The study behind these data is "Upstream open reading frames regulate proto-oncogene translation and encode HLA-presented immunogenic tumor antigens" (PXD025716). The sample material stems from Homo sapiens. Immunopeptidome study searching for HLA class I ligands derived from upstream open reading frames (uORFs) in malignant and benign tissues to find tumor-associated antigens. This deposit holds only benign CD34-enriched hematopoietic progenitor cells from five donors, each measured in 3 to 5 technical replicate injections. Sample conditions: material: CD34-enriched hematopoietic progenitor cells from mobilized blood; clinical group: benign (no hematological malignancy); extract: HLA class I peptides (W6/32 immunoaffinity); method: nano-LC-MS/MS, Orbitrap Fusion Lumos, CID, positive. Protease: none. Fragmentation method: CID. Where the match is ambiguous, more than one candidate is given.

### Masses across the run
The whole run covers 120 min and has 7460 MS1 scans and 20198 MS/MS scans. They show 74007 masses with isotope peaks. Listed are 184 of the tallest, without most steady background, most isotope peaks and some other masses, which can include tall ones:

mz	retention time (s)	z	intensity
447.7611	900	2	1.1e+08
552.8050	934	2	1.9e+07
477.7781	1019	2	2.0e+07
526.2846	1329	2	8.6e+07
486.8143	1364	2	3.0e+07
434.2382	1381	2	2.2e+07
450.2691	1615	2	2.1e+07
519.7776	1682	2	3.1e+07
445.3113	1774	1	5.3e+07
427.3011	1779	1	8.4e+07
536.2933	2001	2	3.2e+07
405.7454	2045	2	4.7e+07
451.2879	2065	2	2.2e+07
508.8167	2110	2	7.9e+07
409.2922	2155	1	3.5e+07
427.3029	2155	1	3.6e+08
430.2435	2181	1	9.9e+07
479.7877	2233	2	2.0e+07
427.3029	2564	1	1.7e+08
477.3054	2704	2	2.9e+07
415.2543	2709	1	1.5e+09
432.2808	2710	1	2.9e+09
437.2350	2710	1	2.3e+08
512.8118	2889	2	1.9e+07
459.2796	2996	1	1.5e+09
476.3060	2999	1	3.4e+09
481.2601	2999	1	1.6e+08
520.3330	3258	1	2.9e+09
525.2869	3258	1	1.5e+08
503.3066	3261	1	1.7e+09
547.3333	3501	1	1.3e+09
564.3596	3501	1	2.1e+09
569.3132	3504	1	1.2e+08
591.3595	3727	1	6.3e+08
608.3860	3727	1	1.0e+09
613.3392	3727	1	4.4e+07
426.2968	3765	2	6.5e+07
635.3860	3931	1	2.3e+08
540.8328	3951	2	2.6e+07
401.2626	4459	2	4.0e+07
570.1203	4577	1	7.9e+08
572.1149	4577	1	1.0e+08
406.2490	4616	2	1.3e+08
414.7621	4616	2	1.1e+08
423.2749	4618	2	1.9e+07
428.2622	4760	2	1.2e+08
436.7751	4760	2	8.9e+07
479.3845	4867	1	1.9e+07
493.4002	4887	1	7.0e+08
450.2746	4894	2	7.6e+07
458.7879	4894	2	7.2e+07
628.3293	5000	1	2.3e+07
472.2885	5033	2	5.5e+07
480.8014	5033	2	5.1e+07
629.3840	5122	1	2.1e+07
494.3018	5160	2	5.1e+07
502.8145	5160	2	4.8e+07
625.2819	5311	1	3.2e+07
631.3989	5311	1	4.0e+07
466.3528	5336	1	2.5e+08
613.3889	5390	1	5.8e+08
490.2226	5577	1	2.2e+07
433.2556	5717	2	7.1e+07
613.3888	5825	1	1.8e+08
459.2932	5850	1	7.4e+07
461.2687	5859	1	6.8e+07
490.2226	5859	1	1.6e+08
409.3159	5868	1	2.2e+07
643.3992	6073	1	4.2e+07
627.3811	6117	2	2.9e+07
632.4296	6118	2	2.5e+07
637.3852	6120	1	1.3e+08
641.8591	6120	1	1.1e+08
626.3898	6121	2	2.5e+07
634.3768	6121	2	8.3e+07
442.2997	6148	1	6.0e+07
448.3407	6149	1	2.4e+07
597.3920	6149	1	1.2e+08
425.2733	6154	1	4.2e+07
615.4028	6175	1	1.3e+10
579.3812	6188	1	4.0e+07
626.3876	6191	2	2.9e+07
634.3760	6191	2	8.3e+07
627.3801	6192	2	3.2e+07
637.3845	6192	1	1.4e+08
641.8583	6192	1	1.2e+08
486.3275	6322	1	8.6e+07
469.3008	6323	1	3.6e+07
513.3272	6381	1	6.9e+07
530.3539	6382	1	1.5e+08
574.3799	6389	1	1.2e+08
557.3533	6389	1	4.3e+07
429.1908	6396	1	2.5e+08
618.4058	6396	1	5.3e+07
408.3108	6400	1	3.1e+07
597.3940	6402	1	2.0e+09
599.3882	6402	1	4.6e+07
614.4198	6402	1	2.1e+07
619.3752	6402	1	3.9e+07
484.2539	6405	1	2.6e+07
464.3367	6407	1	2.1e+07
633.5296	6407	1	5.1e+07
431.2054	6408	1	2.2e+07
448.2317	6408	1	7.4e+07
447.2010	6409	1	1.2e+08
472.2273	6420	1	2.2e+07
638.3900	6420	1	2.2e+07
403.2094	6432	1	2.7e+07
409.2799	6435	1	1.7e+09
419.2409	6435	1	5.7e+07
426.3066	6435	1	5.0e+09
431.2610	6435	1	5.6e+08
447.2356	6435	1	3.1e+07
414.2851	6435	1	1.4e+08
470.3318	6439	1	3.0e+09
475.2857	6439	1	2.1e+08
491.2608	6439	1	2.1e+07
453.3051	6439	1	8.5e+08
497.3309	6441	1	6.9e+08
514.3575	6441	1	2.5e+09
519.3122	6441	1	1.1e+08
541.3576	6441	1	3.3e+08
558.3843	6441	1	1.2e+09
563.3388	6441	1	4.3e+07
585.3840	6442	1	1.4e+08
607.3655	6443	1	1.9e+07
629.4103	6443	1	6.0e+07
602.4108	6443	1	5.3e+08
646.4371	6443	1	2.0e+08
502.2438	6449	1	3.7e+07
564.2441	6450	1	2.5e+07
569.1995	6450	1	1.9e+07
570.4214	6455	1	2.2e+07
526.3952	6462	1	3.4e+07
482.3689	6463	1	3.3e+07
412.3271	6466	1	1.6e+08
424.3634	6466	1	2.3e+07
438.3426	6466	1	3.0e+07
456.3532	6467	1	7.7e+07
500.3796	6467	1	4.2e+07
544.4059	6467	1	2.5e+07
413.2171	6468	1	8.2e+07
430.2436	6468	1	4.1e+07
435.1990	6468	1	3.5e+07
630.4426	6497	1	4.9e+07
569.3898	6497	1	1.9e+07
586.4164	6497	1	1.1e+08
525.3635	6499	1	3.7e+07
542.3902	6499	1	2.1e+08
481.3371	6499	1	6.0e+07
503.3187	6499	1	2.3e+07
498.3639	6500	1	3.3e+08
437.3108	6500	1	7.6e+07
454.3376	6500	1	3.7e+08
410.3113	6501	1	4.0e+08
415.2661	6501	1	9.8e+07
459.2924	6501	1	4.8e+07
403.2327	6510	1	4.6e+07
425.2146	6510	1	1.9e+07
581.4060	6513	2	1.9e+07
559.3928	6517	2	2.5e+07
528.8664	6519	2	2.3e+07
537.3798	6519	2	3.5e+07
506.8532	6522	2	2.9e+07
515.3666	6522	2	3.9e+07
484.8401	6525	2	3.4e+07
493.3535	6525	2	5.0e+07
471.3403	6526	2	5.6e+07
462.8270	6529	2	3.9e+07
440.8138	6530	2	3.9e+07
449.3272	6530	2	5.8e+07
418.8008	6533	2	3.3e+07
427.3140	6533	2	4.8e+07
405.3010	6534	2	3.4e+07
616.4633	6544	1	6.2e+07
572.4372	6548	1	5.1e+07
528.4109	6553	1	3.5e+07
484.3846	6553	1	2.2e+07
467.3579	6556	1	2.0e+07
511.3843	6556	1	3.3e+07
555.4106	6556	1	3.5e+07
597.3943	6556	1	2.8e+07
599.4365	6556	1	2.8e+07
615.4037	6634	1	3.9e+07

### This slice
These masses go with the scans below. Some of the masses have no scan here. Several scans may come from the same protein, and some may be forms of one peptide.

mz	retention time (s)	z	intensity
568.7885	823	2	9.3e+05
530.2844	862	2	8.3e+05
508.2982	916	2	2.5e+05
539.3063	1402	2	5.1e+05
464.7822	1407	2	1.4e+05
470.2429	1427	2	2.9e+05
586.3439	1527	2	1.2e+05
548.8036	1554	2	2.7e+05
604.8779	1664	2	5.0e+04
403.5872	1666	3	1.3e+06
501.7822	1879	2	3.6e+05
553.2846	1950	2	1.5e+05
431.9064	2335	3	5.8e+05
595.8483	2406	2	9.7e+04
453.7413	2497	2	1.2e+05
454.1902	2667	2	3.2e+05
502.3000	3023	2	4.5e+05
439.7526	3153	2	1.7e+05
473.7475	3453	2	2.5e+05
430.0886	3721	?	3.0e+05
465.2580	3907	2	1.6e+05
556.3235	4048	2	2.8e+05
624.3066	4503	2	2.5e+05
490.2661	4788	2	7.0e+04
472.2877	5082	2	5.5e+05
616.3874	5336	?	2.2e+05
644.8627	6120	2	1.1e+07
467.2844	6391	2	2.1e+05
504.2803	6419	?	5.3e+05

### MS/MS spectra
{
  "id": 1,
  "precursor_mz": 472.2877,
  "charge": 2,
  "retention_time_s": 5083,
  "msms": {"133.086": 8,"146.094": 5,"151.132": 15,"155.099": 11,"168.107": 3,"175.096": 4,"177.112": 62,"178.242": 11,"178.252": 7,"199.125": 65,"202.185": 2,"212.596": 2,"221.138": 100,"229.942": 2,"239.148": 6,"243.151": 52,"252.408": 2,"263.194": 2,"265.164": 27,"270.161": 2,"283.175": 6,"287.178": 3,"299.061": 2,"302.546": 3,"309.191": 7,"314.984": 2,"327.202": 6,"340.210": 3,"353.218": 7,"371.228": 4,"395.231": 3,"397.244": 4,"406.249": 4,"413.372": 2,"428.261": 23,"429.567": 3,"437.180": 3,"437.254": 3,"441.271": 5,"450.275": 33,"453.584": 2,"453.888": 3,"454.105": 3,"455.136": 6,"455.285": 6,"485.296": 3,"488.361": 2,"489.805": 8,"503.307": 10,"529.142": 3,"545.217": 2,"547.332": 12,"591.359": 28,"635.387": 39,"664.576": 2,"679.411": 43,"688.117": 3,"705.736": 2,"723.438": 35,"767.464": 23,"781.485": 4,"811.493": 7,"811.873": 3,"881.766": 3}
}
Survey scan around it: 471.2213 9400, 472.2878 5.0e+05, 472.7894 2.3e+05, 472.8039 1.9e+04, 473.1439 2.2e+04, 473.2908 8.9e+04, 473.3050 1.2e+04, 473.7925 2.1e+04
Ranked matches: not identified

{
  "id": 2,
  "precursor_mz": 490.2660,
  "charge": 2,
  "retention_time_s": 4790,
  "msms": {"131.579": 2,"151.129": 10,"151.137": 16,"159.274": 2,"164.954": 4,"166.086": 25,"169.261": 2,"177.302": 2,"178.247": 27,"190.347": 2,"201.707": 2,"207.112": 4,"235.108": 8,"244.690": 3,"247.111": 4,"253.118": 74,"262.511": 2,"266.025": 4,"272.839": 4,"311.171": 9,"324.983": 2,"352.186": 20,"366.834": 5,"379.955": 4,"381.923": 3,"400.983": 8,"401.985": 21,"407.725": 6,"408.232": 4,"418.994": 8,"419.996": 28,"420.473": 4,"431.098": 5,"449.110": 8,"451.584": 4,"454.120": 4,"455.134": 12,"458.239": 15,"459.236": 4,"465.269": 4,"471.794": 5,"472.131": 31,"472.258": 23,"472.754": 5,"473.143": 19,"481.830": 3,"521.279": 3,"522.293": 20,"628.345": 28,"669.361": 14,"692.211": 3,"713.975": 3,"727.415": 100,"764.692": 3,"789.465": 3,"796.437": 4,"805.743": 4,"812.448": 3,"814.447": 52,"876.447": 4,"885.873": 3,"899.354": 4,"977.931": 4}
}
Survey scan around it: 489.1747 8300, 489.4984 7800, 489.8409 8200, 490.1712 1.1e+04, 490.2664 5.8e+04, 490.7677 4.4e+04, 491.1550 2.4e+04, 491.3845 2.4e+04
Ranked matches:
  APAAFGLVSF, probability 99%
Fragment annotation:
- y1+, 166.09
- y2-H2O+, 235.11
- y2+, 253.12
- b4+, 311.17
- y3+, 352.19
- b5+, 458.24
- y4+, 465.27
- y5+, 522.29
- b7+, 628.35
- y6+, 669.36
- b8+, 727.42
- b9-H2O+, 796.44
- b9+, 814.45

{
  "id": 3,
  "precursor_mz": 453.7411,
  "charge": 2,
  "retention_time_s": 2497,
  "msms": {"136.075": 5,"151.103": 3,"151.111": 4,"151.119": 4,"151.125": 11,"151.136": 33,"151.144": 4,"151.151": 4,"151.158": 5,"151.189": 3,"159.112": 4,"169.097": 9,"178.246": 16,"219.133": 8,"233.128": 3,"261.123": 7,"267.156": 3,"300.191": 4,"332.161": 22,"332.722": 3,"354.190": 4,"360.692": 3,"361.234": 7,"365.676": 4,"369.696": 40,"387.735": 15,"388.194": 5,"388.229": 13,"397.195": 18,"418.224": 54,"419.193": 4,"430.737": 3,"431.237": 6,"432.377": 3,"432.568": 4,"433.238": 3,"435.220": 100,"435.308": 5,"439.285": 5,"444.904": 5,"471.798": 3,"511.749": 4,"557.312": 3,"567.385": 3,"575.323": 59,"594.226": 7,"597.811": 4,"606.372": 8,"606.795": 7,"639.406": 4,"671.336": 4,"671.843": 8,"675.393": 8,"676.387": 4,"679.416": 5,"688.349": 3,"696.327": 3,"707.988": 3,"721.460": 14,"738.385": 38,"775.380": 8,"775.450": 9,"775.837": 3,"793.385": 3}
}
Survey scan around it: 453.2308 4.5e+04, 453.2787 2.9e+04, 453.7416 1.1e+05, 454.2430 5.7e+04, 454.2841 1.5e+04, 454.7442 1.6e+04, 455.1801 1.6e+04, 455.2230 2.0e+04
Ranked matches:
  APYPKMSL, probability 99%
Fragment annotation:
- Imm-Y, 136.08
- b2+, 169.10
- y2+, 219.13
- b3+, 332.16
- y6-H2O++, 360.69
- y6++, 369.70
- b7++, 388.19
- y7++, 418.22
- b5+, 557.31
- y5+, 575.32
- b6+, 688.35
- y6+, 738.39
- b7+, 775.38

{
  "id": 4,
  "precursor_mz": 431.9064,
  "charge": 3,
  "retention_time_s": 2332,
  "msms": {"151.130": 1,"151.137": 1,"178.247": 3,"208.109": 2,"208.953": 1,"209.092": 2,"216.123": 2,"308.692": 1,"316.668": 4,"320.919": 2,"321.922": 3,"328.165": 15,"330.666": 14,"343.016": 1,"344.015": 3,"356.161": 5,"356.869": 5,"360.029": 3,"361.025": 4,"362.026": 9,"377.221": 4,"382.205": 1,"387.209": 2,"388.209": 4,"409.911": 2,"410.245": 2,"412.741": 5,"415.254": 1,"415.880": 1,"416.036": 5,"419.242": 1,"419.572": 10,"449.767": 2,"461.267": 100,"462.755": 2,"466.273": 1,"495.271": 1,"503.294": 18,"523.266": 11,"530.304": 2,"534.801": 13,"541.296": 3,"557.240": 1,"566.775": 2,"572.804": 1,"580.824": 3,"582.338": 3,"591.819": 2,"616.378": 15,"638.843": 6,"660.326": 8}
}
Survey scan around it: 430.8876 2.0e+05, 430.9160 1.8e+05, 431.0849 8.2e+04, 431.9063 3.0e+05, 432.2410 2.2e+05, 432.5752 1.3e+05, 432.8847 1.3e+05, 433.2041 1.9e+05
Ranked matches:
  QPFPAHIGRSAL, probability 99%
Fragment annotation:
- b2-H2O+, 208.11
- b2-NH3+, 209.09
- y6++, 308.69
- b6-H2O++, 330.67
- b3-NH3+, 356.16
- y10+++, 356.87
- y7++, 377.22
- b7-H2O++, 387.21
- y8++, 412.74
- int. PAHI, 419.24
- y9++, 461.27
- y5+, 503.29
- b5-H2O+, 523.27
- y10++, 534.80
- b11-H2O++, 572.80
- y6+, 616.38
- b6-H2O+, 660.33

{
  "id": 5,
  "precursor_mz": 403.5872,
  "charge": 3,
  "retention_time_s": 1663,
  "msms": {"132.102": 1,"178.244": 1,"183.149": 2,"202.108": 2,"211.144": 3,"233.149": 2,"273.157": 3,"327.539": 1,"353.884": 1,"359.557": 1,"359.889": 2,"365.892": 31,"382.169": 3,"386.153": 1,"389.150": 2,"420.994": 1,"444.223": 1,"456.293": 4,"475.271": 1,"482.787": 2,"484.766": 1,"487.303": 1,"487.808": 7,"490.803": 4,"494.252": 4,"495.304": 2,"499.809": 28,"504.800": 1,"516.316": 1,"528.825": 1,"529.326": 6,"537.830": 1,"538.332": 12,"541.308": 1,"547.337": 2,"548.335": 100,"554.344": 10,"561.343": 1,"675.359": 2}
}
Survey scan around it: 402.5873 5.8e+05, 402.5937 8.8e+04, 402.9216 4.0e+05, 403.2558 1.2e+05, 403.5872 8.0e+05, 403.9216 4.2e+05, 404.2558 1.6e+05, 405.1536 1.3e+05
Ranked matches:
  LPSPLRREKL, probability 90%
Fragment annotation:
- y1+, 132.10
- a2+, 183.15
- b2+, 211.14
- y9+++, 365.89
- y7++, 456.29
- y8-H2O++, 490.80
- y8++, 499.81
- y9++, 548.34

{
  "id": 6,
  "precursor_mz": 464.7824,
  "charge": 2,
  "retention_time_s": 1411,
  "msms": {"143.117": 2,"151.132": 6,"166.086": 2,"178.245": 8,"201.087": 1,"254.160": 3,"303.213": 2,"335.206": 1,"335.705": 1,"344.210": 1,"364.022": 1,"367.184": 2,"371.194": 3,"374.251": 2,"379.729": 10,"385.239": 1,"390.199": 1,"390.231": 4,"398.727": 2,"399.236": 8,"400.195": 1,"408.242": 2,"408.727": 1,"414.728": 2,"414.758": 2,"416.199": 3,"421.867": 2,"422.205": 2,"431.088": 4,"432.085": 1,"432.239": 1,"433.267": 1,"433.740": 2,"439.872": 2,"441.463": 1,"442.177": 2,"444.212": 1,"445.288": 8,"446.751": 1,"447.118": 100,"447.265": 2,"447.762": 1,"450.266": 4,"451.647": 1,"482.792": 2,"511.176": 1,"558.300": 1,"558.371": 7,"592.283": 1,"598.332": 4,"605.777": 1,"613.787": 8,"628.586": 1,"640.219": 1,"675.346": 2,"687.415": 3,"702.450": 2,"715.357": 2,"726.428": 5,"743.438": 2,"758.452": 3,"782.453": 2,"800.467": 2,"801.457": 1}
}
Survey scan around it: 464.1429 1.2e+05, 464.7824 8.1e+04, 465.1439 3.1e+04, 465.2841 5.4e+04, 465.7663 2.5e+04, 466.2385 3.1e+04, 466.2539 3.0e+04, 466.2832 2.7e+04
Ranked matches:
  GLAELAARK, probability 98%
Fragment annotation:
- a2+, 143.12
- y2+, 303.21
- y6-H2O++, 335.21
- y6++, 344.21
- b4+, 371.19
- y3+, 374.25
- y7++, 379.73
- y4+, 445.29
- y5+, 558.37
- y6+, 687.42
- y7+, 758.45
- b8+, 782.45

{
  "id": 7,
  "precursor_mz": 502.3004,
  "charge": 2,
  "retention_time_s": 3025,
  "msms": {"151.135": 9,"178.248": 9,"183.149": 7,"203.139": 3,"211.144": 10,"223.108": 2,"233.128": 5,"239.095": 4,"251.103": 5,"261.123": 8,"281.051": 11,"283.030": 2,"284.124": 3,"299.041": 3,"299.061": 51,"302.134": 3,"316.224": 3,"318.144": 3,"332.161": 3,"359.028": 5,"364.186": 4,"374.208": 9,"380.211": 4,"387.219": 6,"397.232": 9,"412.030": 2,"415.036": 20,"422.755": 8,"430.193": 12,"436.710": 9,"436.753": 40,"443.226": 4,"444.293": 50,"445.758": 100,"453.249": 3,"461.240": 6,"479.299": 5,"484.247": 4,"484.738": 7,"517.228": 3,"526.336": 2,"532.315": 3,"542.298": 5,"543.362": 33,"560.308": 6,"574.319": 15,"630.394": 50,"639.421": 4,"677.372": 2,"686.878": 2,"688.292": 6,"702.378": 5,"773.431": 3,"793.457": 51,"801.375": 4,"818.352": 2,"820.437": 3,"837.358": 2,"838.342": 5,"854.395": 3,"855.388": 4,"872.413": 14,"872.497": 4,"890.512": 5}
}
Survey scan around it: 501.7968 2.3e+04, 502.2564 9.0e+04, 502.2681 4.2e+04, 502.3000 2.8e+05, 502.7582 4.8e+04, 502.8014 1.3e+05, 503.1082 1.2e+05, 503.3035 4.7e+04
Ranked matches:
  LPYSVGRVL, probability 99%
Fragment annotation:
- a2+, 183.15
- b2+, 211.14
- int. YS-CO, 223.11
- int. PY-CO, 233.13
- int. YS, 251.10
- int. PY, 261.12
- b3+, 374.21
- b7++, 387.22
- y7++, 397.23
- b8++, 436.75
- b4-H2O+, 443.23
- y4+, 444.29
- y8++, 445.76
- b4+, 461.24
- y5-NH3+, 526.34
- a5+, 532.32
- b5-H2O+, 542.30
- y5+, 543.36
- b5+, 560.31
- y6+, 630.39
- b7+, 773.43
- y7+, 793.46
- b8+, 872.50
- y8+, 890.51

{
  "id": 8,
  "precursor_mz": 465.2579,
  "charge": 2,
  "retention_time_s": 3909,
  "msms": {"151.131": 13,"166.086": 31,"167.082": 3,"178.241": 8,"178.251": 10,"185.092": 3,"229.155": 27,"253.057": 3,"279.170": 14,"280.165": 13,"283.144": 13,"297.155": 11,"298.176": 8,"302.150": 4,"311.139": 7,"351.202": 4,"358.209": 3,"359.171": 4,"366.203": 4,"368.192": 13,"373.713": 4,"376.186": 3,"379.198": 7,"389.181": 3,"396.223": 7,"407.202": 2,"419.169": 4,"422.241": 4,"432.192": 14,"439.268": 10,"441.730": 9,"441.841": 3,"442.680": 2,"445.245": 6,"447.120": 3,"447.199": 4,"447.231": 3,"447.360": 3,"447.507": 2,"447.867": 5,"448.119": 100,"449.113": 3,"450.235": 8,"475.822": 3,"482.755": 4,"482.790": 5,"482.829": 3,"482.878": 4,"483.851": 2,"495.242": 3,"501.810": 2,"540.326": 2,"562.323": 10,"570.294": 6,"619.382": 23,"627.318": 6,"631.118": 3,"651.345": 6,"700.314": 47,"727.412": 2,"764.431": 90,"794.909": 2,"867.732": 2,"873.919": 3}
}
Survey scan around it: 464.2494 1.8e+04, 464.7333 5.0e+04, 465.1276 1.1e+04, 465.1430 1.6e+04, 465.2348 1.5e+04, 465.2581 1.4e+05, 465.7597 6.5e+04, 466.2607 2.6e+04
Ranked matches:
  APAQVPSLF, probability 98%
Fragment annotation:
- y1+, 166.09
- y2+, 279.17
- int. PSL-H2O, 280.17
- int. PAQ, 297.16
- int. PSL, 298.18
- y3+, 366.20
- b4+, 368.19
- int. PAQV, 396.22
- y4-H2O+, 445.25
- b5-NH3+, 450.24
- y5+, 562.32
- b7+, 651.35
- b8+, 764.43
Probably co-isolated: GPFGPPM[Oxidation]PL (2+), giving y2+ 229.16, b3+ 302.15, b4+ 359.17, y5+ 570.29, y6+ 627.32, b7+ 700.31

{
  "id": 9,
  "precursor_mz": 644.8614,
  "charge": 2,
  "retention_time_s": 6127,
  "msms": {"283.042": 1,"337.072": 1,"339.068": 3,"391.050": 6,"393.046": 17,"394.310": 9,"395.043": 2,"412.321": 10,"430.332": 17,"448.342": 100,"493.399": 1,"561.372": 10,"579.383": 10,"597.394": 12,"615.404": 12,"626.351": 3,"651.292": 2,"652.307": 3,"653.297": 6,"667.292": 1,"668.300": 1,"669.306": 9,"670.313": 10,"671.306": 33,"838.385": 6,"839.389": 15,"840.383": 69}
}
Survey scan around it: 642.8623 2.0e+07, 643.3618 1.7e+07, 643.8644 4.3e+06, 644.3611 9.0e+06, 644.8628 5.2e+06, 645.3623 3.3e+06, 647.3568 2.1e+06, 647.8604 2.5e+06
Ranked matches: unknown

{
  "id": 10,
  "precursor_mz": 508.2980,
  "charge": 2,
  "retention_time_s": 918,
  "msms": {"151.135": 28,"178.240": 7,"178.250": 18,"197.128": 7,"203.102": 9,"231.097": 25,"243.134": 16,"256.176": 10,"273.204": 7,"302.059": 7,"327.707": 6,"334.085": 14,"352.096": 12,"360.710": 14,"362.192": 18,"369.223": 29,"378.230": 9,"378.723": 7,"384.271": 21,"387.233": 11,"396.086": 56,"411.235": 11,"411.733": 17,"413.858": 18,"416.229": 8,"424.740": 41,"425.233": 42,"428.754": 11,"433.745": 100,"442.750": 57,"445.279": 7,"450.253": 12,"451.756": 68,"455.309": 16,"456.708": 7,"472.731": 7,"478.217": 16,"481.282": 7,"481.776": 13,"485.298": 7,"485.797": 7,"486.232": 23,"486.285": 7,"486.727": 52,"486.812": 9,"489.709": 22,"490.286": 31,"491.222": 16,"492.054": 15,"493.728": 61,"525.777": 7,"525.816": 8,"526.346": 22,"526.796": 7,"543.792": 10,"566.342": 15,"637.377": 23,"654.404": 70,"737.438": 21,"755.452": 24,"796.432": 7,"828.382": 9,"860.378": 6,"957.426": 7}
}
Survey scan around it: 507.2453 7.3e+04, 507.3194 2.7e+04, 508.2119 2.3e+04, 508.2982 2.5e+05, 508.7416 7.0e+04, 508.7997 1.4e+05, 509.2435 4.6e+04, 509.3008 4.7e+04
Ranked matches:
  RVKAAQTEL, probability 99%
Fragment annotation:
- y2-H2O+, 243.13
- b2+, 256.18
- b6++, 327.71
- y3+, 362.19
- b7-H2O++, 369.22
- b7++, 378.23
- b3+, 384.27
- b8-H2O++, 433.75
- b8++, 442.75
- b4+, 455.31
- b5+, 526.35
- b6-NH3+, 637.38
- b6+, 654.40
- b7-H2O+, 737.44
- b7+, 755.45

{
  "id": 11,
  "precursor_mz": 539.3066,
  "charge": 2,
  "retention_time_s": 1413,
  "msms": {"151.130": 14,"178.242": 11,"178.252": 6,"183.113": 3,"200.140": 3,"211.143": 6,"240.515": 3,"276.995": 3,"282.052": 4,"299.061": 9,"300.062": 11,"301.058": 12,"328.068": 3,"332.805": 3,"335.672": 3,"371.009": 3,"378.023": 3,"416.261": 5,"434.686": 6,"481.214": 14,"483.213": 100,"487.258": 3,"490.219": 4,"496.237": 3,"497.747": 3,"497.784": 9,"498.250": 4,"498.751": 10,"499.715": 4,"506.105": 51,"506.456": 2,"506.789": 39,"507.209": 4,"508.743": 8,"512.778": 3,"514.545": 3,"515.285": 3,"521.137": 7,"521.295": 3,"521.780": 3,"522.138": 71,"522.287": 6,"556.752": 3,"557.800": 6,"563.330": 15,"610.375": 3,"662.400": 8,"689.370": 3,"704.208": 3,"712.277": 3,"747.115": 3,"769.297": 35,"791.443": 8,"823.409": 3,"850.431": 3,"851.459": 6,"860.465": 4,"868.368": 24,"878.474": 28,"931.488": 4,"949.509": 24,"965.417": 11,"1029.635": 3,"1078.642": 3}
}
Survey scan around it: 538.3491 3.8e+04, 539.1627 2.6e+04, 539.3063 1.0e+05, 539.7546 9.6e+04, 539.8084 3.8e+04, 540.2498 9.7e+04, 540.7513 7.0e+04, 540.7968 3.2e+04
Ranked matches:
  KASEVFLQR, probability 99%
Fragment annotation:
- b2-NH3+, 183.11
- b2+, 200.14
- y3+, 416.26
- b5-NH3+, 498.25
- b5+, 515.29
- y4+, 563.33
- y5+, 662.40
- y6+, 791.44
- y7-H2O+, 860.47
- y7+, 878.47
- y8+, 949.51

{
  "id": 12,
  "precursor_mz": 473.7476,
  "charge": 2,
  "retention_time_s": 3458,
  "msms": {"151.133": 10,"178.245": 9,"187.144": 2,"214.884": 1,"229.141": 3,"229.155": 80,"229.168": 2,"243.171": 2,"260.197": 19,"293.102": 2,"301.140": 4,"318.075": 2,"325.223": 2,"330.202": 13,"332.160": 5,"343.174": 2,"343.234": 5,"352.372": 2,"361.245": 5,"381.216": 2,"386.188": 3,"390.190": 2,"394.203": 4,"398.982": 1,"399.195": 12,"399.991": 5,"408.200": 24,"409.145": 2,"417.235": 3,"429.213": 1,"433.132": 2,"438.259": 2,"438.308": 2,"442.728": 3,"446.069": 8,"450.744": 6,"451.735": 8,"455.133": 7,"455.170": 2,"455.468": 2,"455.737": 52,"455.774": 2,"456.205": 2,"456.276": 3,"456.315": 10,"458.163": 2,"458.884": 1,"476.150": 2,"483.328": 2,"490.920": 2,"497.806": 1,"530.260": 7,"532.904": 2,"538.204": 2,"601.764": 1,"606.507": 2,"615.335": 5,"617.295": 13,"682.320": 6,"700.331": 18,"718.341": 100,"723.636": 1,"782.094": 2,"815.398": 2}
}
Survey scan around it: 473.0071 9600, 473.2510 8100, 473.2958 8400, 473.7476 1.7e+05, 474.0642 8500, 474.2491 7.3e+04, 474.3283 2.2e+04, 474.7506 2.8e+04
Ranked matches:
  SPFPTSTPL, probability 99%
Fragment annotation:
- y2+, 229.16
- y3+, 330.20
- b3+, 332.16
- y4+, 417.24
- b4+, 429.21
- b5+, 530.26
- y6+, 615.34
- b6+, 617.30
- b7-H2O+, 700.33
- b7+, 718.34
- b8+, 815.40

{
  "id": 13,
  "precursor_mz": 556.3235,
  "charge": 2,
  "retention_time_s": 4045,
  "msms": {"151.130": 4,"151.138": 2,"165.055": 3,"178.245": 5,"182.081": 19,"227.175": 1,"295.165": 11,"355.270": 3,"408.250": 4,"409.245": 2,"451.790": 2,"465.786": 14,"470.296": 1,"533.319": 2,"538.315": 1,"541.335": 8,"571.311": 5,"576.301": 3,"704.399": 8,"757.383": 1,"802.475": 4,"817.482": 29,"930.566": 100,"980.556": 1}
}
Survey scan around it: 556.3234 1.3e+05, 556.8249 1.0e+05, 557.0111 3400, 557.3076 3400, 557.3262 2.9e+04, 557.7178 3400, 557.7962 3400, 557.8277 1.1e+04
Ranked matches:
  KLLDAYLLY, probability 99%
Fragment annotation:
- y1+, 182.08
- int. LL, 227.18
- y2+, 295.17
- b3+, 355.27
- y3+, 408.25
- b7++, 409.25
- b8++, 465.79
- b4+, 470.30
- b5+, 541.34
- y4+, 571.31
- b6+, 704.40
- y6+, 757.38
- b7+, 817.48
- b8+, 930.57

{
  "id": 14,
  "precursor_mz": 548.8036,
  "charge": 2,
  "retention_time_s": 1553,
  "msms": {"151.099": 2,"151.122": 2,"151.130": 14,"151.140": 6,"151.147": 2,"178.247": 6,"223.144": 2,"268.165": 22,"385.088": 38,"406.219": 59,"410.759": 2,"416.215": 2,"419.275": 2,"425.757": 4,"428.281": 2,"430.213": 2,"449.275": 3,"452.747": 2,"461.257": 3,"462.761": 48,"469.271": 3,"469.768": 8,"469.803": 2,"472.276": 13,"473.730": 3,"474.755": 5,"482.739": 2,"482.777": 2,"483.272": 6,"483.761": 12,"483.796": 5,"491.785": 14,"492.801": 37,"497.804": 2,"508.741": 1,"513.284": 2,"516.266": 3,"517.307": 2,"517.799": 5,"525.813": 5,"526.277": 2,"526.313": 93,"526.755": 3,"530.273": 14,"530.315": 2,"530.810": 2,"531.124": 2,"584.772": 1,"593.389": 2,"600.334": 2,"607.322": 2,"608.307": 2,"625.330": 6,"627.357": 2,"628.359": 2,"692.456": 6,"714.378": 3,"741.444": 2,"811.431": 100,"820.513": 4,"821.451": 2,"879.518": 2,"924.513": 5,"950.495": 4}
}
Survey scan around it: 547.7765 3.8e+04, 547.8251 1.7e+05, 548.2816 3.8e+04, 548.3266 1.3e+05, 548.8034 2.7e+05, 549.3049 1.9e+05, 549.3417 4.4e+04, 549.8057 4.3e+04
Ranked matches:
  ATLPNQPVEK, probability 99%
Fragment annotation:
- b3-H2O+, 268.17
- y7++, 406.22
- y8++, 462.76
- y4+, 472.28
- y9++, 513.28
- y5+, 600.33
- b6-H2O+, 607.32
- b6-NH3+, 608.31
- b6+, 625.33
- y6+, 714.38
- y7+, 811.43
- b8+, 821.45
- y8+, 924.51
- b9+, 950.50

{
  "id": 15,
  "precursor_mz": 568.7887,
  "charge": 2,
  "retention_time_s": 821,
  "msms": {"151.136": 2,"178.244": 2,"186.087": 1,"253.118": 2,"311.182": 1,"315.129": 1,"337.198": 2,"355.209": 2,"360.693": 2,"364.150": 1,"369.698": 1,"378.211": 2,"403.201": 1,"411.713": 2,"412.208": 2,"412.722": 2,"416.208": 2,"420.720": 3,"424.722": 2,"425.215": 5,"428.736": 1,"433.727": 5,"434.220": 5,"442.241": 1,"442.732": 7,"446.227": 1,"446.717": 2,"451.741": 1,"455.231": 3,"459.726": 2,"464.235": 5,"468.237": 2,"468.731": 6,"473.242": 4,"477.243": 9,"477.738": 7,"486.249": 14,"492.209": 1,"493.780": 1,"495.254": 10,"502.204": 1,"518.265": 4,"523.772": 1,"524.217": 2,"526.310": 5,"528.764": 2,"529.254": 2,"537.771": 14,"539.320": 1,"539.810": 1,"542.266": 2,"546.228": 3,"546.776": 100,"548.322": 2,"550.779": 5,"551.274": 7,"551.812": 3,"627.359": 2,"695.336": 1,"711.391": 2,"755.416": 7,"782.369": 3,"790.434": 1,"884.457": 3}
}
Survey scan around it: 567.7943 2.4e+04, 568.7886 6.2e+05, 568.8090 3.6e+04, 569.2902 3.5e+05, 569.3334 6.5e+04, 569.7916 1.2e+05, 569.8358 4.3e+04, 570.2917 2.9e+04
Ranked matches:
  TPRSKGQESF, probability 99%
Fragment annotation:
- y2+, 253.12
- int. GQE, 315.13
- b3-H2O+, 337.20
- b3+, 355.21
- y3-H2O+, 364.15
- b7-NH3++, 369.70
- b7++, 378.21
- b4-NH3+, 425.22
- b8-H2O++, 433.73
- b8-NH3++, 434.22
- b4+, 442.24
- b8++, 442.73
- b9-H2O++, 477.24
- b9-NH3++, 477.74
- b9++, 486.25
- y4-H2O+, 492.21
- y9++, 518.27
- int. PRSKG, 526.31
- b6+, 627.36
- y6+, 695.34
- b7+, 755.42
- y7+, 782.37
- b8+, 884.46

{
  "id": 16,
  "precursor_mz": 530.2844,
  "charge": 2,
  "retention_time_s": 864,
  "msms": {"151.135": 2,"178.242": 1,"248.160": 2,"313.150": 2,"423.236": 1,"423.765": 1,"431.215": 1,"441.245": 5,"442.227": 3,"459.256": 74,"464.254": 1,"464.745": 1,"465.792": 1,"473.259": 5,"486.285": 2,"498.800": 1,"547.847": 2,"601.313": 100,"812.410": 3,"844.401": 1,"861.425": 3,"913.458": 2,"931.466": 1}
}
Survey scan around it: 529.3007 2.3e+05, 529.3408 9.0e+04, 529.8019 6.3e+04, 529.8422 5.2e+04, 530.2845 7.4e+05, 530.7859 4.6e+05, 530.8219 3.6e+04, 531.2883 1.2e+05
Ranked matches:
  VVMRDPNTK, probability 99%
Fragment annotation:
- y2+, 248.16
- int. PNT, 313.15
- y7++, 431.22
- y4-H2O+, 441.25
- y4-NH3+, 442.23
- y4+, 459.26
- b4+, 486.29
- b5+, 601.31
- b7+, 812.41
- y7-NH3+, 844.40
- y7+, 861.43
- b8+, 913.46

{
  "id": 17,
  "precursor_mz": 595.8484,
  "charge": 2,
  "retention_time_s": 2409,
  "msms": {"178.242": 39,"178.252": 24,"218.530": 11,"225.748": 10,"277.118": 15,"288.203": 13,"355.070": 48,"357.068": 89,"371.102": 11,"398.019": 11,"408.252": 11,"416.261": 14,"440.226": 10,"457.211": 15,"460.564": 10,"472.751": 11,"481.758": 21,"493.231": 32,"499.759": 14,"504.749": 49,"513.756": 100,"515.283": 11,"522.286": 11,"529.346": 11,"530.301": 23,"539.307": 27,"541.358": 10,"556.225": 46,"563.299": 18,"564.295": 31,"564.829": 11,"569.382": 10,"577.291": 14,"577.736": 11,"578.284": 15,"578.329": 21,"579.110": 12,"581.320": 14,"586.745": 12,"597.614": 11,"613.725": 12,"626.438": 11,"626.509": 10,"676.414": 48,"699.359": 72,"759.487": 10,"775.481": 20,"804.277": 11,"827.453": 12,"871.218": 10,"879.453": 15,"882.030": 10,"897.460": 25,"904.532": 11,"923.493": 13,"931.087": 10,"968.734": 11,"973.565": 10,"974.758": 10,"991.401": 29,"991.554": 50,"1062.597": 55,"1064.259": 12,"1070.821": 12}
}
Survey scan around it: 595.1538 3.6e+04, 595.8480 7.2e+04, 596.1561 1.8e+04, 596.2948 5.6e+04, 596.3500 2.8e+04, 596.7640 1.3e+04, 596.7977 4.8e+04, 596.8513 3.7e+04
Compared with scan 11, this peptide measures about 113.08 Da heavier. Shared peaks include scan 11's b5+. Shifted by that mass: that scan's y3+ to 529.35 (y4+ here), y4+ to 676.41 (y5+ here), y5+ to 775.48 (y6+ here), y6+ to 904.53 (y7+ here), y7+ to 991.55 (y8+ here).
Ranked matches:
  KASEVFLQRL, probability 99%
Fragment annotation:
- y2+, 288.20
- y3+, 416.26
- b5+, 515.28
- y4+, 529.35
- b9++, 530.30
- y5+, 676.41
- y6+, 775.48
- y7+, 904.53
- y8+, 991.55
- y9+, 1062.60

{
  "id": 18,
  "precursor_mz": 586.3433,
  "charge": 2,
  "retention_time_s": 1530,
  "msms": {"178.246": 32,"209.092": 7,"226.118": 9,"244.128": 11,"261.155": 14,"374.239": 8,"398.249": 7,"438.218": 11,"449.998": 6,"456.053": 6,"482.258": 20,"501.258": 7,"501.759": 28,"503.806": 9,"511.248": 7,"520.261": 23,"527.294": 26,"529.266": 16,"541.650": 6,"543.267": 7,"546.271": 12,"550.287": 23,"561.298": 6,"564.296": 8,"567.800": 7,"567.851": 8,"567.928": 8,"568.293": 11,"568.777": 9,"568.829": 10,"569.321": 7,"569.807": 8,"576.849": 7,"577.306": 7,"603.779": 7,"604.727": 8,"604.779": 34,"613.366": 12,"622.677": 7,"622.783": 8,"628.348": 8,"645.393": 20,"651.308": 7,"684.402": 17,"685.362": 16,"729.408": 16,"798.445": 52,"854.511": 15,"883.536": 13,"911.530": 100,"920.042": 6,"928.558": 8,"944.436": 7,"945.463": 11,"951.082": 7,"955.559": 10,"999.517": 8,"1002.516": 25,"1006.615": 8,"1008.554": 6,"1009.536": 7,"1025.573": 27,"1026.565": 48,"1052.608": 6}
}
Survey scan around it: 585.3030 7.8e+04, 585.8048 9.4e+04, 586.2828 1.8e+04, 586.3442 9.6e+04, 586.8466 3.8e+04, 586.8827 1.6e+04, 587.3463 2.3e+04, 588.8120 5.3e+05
Ranked matches:
  RLQETGLLNK, probability 99%
Fragment annotation:
- y2-NH3+, 244.13
- y2+, 261.16
- y3+, 374.24
- b3+, 398.25
- b4+, 527.29
- y6+, 645.39
- b6+, 685.36
- b7+, 798.45
- a8+, 883.54
- b8+, 911.53
- b9-NH3+, 1008.55
- b9+, 1025.57

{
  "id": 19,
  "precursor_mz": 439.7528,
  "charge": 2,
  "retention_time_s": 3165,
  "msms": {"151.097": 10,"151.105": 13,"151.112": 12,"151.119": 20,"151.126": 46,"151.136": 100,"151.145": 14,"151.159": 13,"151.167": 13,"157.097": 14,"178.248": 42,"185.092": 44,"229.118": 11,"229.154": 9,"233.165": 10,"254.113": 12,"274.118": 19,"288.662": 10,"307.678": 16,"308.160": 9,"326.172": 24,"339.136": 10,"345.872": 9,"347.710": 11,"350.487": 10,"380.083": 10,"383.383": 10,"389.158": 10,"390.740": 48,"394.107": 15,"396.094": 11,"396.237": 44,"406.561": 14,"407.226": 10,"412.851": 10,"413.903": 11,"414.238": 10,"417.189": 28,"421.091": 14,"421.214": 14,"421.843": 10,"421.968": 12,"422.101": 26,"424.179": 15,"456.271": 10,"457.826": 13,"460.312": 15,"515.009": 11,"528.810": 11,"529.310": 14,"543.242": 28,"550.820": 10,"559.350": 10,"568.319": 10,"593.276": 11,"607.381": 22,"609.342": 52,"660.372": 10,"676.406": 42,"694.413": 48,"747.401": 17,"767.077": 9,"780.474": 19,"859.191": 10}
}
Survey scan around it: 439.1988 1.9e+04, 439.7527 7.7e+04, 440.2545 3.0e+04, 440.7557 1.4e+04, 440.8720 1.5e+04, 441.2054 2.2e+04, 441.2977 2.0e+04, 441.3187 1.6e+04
Ranked matches:
  SPSFKLSL, probability 99%
Fragment annotation:
- a2+, 157.10
- b2+, 185.09
- b3-H2O+, 254.11
- y6++, 347.71
- y7++, 396.24
- y4+, 460.31
- y5+, 607.38
- b6+, 660.37
- y6-H2O+, 676.41
- y6+, 694.41
- b7+, 747.40

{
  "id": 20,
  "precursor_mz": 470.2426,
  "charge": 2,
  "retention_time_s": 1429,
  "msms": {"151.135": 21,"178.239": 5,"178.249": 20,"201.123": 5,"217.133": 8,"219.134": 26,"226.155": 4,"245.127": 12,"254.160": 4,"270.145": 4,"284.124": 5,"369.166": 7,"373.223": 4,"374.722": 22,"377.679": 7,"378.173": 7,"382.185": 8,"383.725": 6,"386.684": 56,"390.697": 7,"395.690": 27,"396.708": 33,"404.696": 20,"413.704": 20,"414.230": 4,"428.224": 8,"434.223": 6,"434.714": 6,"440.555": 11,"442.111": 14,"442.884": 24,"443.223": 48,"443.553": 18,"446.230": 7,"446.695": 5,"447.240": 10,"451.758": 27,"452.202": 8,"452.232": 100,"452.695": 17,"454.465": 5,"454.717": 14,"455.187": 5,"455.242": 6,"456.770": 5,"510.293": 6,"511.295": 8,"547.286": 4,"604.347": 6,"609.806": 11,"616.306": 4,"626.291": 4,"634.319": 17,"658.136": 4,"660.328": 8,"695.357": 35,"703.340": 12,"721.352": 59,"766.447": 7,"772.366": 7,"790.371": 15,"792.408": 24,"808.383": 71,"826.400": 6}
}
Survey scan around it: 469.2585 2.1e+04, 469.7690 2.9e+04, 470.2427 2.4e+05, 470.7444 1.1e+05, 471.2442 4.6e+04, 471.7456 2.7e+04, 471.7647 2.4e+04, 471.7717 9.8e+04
Ranked matches:
  FPKSSSSSL, probability 99%
Fragment annotation:
- y2-H2O+, 201.12
- a2+, 217.13
- y2+, 219.13
- int. PK, 226.16
- b2+, 245.13
- b3+, 373.22
- b8-H2O++, 395.69
- y8++, 396.71
- b8++, 404.70
- b5+, 547.29
- b6-H2O+, 616.31
- b6+, 634.32
- y7+, 695.36
- b7-H2O+, 703.34
- b7+, 721.35
- b8-H2O+, 790.37
- y8+, 792.41
- b8+, 808.38

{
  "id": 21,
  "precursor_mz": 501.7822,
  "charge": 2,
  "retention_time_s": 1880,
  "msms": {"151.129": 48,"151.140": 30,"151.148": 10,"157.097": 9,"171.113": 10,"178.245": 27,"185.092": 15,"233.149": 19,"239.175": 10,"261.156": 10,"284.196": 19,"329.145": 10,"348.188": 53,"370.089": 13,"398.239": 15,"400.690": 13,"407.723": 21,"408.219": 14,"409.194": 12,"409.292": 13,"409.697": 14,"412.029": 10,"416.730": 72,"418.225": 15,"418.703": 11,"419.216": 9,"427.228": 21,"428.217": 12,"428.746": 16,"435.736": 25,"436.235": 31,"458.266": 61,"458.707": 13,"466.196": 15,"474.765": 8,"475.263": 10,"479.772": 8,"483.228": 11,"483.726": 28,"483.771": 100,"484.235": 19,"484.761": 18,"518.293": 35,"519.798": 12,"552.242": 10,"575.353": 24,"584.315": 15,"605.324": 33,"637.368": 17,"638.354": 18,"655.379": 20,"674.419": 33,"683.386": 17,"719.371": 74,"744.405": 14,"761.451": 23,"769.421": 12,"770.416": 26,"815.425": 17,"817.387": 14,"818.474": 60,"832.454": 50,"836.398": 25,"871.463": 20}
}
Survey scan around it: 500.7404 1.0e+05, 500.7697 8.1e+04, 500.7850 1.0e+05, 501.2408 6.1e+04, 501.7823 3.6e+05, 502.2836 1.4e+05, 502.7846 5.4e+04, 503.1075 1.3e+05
Ranked matches:
  GLLNSGISNK, probability 99%
Fragment annotation:
- b2+, 171.11
- y2+, 261.16
- b3+, 284.20
- y3+, 348.19
- b4+, 398.24
- y8-H2O++, 407.72
- y8-NH3++, 408.22
- y8++, 416.73
- y5+, 518.29
- y6+, 605.32
- b7-H2O+, 637.37
- b7-NH3+, 638.35
- b7+, 655.38
- y7+, 719.37
- y8-NH3+, 815.43
- y8+, 832.45

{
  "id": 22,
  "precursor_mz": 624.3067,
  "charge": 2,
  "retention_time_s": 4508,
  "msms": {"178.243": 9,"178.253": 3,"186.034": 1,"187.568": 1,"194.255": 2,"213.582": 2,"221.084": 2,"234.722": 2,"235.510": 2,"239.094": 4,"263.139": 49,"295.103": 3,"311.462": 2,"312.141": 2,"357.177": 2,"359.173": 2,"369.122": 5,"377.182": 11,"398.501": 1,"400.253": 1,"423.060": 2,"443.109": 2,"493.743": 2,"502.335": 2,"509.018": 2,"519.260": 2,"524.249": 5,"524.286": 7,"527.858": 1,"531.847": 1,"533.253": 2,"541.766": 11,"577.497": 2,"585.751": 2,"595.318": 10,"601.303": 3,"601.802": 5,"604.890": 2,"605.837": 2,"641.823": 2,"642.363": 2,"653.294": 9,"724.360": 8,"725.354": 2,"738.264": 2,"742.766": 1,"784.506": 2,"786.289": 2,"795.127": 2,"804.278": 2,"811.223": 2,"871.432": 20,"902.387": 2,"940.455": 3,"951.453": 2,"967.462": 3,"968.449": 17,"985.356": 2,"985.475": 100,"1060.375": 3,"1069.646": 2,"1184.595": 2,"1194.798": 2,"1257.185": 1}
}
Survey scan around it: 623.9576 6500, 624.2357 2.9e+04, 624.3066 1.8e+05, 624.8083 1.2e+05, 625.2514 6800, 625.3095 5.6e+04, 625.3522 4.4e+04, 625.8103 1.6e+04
Ranked matches:
  APQGGLAEFNPF, probability 99%
Fragment annotation:
- y2+, 263.14
- y3-H2O+, 359.17
- y3+, 377.18
- y4+, 524.25
- b6+, 524.29
- b7+, 595.32
- y5+, 653.29
- b8+, 724.36
- b9+, 871.43
- y9+, 951.45
- b10-H2O+, 967.46
- b10-NH3+, 968.45
- b10+, 985.48

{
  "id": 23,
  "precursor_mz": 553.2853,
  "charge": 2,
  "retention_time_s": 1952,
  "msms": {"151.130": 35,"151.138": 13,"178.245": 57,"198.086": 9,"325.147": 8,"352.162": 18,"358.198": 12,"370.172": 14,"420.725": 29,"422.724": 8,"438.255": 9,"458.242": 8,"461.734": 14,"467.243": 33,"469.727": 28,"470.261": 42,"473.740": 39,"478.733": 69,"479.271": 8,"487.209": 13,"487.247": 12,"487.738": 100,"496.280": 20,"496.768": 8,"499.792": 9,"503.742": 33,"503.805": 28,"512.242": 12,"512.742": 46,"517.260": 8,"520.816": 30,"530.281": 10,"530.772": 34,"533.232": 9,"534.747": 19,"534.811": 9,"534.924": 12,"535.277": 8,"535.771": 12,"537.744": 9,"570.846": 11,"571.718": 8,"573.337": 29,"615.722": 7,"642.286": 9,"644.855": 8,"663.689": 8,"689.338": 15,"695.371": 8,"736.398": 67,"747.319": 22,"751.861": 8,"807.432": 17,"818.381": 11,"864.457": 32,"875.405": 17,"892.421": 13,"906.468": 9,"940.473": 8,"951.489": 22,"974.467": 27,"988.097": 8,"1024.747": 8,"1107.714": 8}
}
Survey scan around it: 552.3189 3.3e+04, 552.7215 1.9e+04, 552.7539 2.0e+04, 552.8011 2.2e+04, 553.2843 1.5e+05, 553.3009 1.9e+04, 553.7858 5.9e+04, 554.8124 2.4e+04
Ranked matches:
  GPSGAYREGVL, probability 99%
Fragment annotation:
- b5-H2O+, 352.16
- b5+, 370.17
- y9-H2O++, 467.24
- b10-H2O++, 478.73
- b10++, 487.74
- b6+, 533.23
- y5+, 573.34
- b7+, 689.34
- y6+, 736.40
- y7+, 807.43
- b8+, 818.38
- y8+, 864.46
- b9+, 875.41
- y9+, 951.49
- b10+, 974.47

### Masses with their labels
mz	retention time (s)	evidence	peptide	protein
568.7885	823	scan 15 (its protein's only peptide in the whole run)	TPRSKGQESF	NPM1 (rests on one peptide)
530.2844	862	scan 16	VVMRDPNTK	HNRNPA1 (or a close relative)
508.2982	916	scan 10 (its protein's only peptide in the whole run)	RVKAAQTEL	VPS53 (rests on one peptide)
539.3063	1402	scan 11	KASEVFLQR	NAT10
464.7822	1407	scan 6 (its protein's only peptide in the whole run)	GLAELAARK	GPS1 (rests on one peptide)
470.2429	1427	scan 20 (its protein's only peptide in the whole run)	FPKSSSSSL	MCTP2 (rests on one peptide)
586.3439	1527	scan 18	RLQETGLLNK	HDAC9
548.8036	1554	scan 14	ATLPNQPVEK	FANCI
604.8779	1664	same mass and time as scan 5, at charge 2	LPSPLRREKL	PPP4R3A
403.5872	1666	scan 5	LPSPLRREKL	PPP4R3A
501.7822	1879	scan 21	GLLNSGISNK	PRR14L
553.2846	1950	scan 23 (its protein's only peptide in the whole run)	GPSGAYREGVL	ZNF316 (rests on one peptide)
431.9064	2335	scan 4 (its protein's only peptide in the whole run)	QPFPAHIGRSAL	GIT2 (rests on one peptide)
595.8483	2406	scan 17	KASEVFLQRL	NAT10
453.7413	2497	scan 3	APYPKMSL	MATK
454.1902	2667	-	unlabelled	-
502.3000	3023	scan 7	LPYSVGRVL	PRR14L
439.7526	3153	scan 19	SPSFKLSL	PPP4R3A
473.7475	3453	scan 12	SPFPTSTPL	CHAF1A
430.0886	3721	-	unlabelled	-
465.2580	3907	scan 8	APAQVPSLF	PARP4
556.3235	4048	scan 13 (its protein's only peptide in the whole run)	KLLDAYLLY	DAD1 (rests on one peptide)
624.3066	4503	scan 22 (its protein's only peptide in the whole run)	APQGGLAEFNPF	SCAMP2 (rests on one peptide)
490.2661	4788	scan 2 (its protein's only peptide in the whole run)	APAAFGLVSF	SLC39A9 (rests on one peptide)
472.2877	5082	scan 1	unlabelled	-
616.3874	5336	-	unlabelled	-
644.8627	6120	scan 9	unlabelled	-
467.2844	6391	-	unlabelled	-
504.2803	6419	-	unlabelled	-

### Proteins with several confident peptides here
- Scans 5 and 19: 2 peptides of Serine/threonine-protein phosphatase 4 regulatory subunit 3A (PPP4R3A, Q6IN85). These scans cover residues 151-160 and 741-748 of its 833 residues.
- Scans 7 and 21: 2 peptides of Protein PRR14L (PRR14L, Q5THK1). These scans cover residues 879-888 and 1877-1885 of its 2151 residues.
- Scans 11 and 17: 2 peptides of RNA cytidine acetyltransferase (NAT10, Q9H0A0). These scans cover residues 520-529 of its 1025 residues.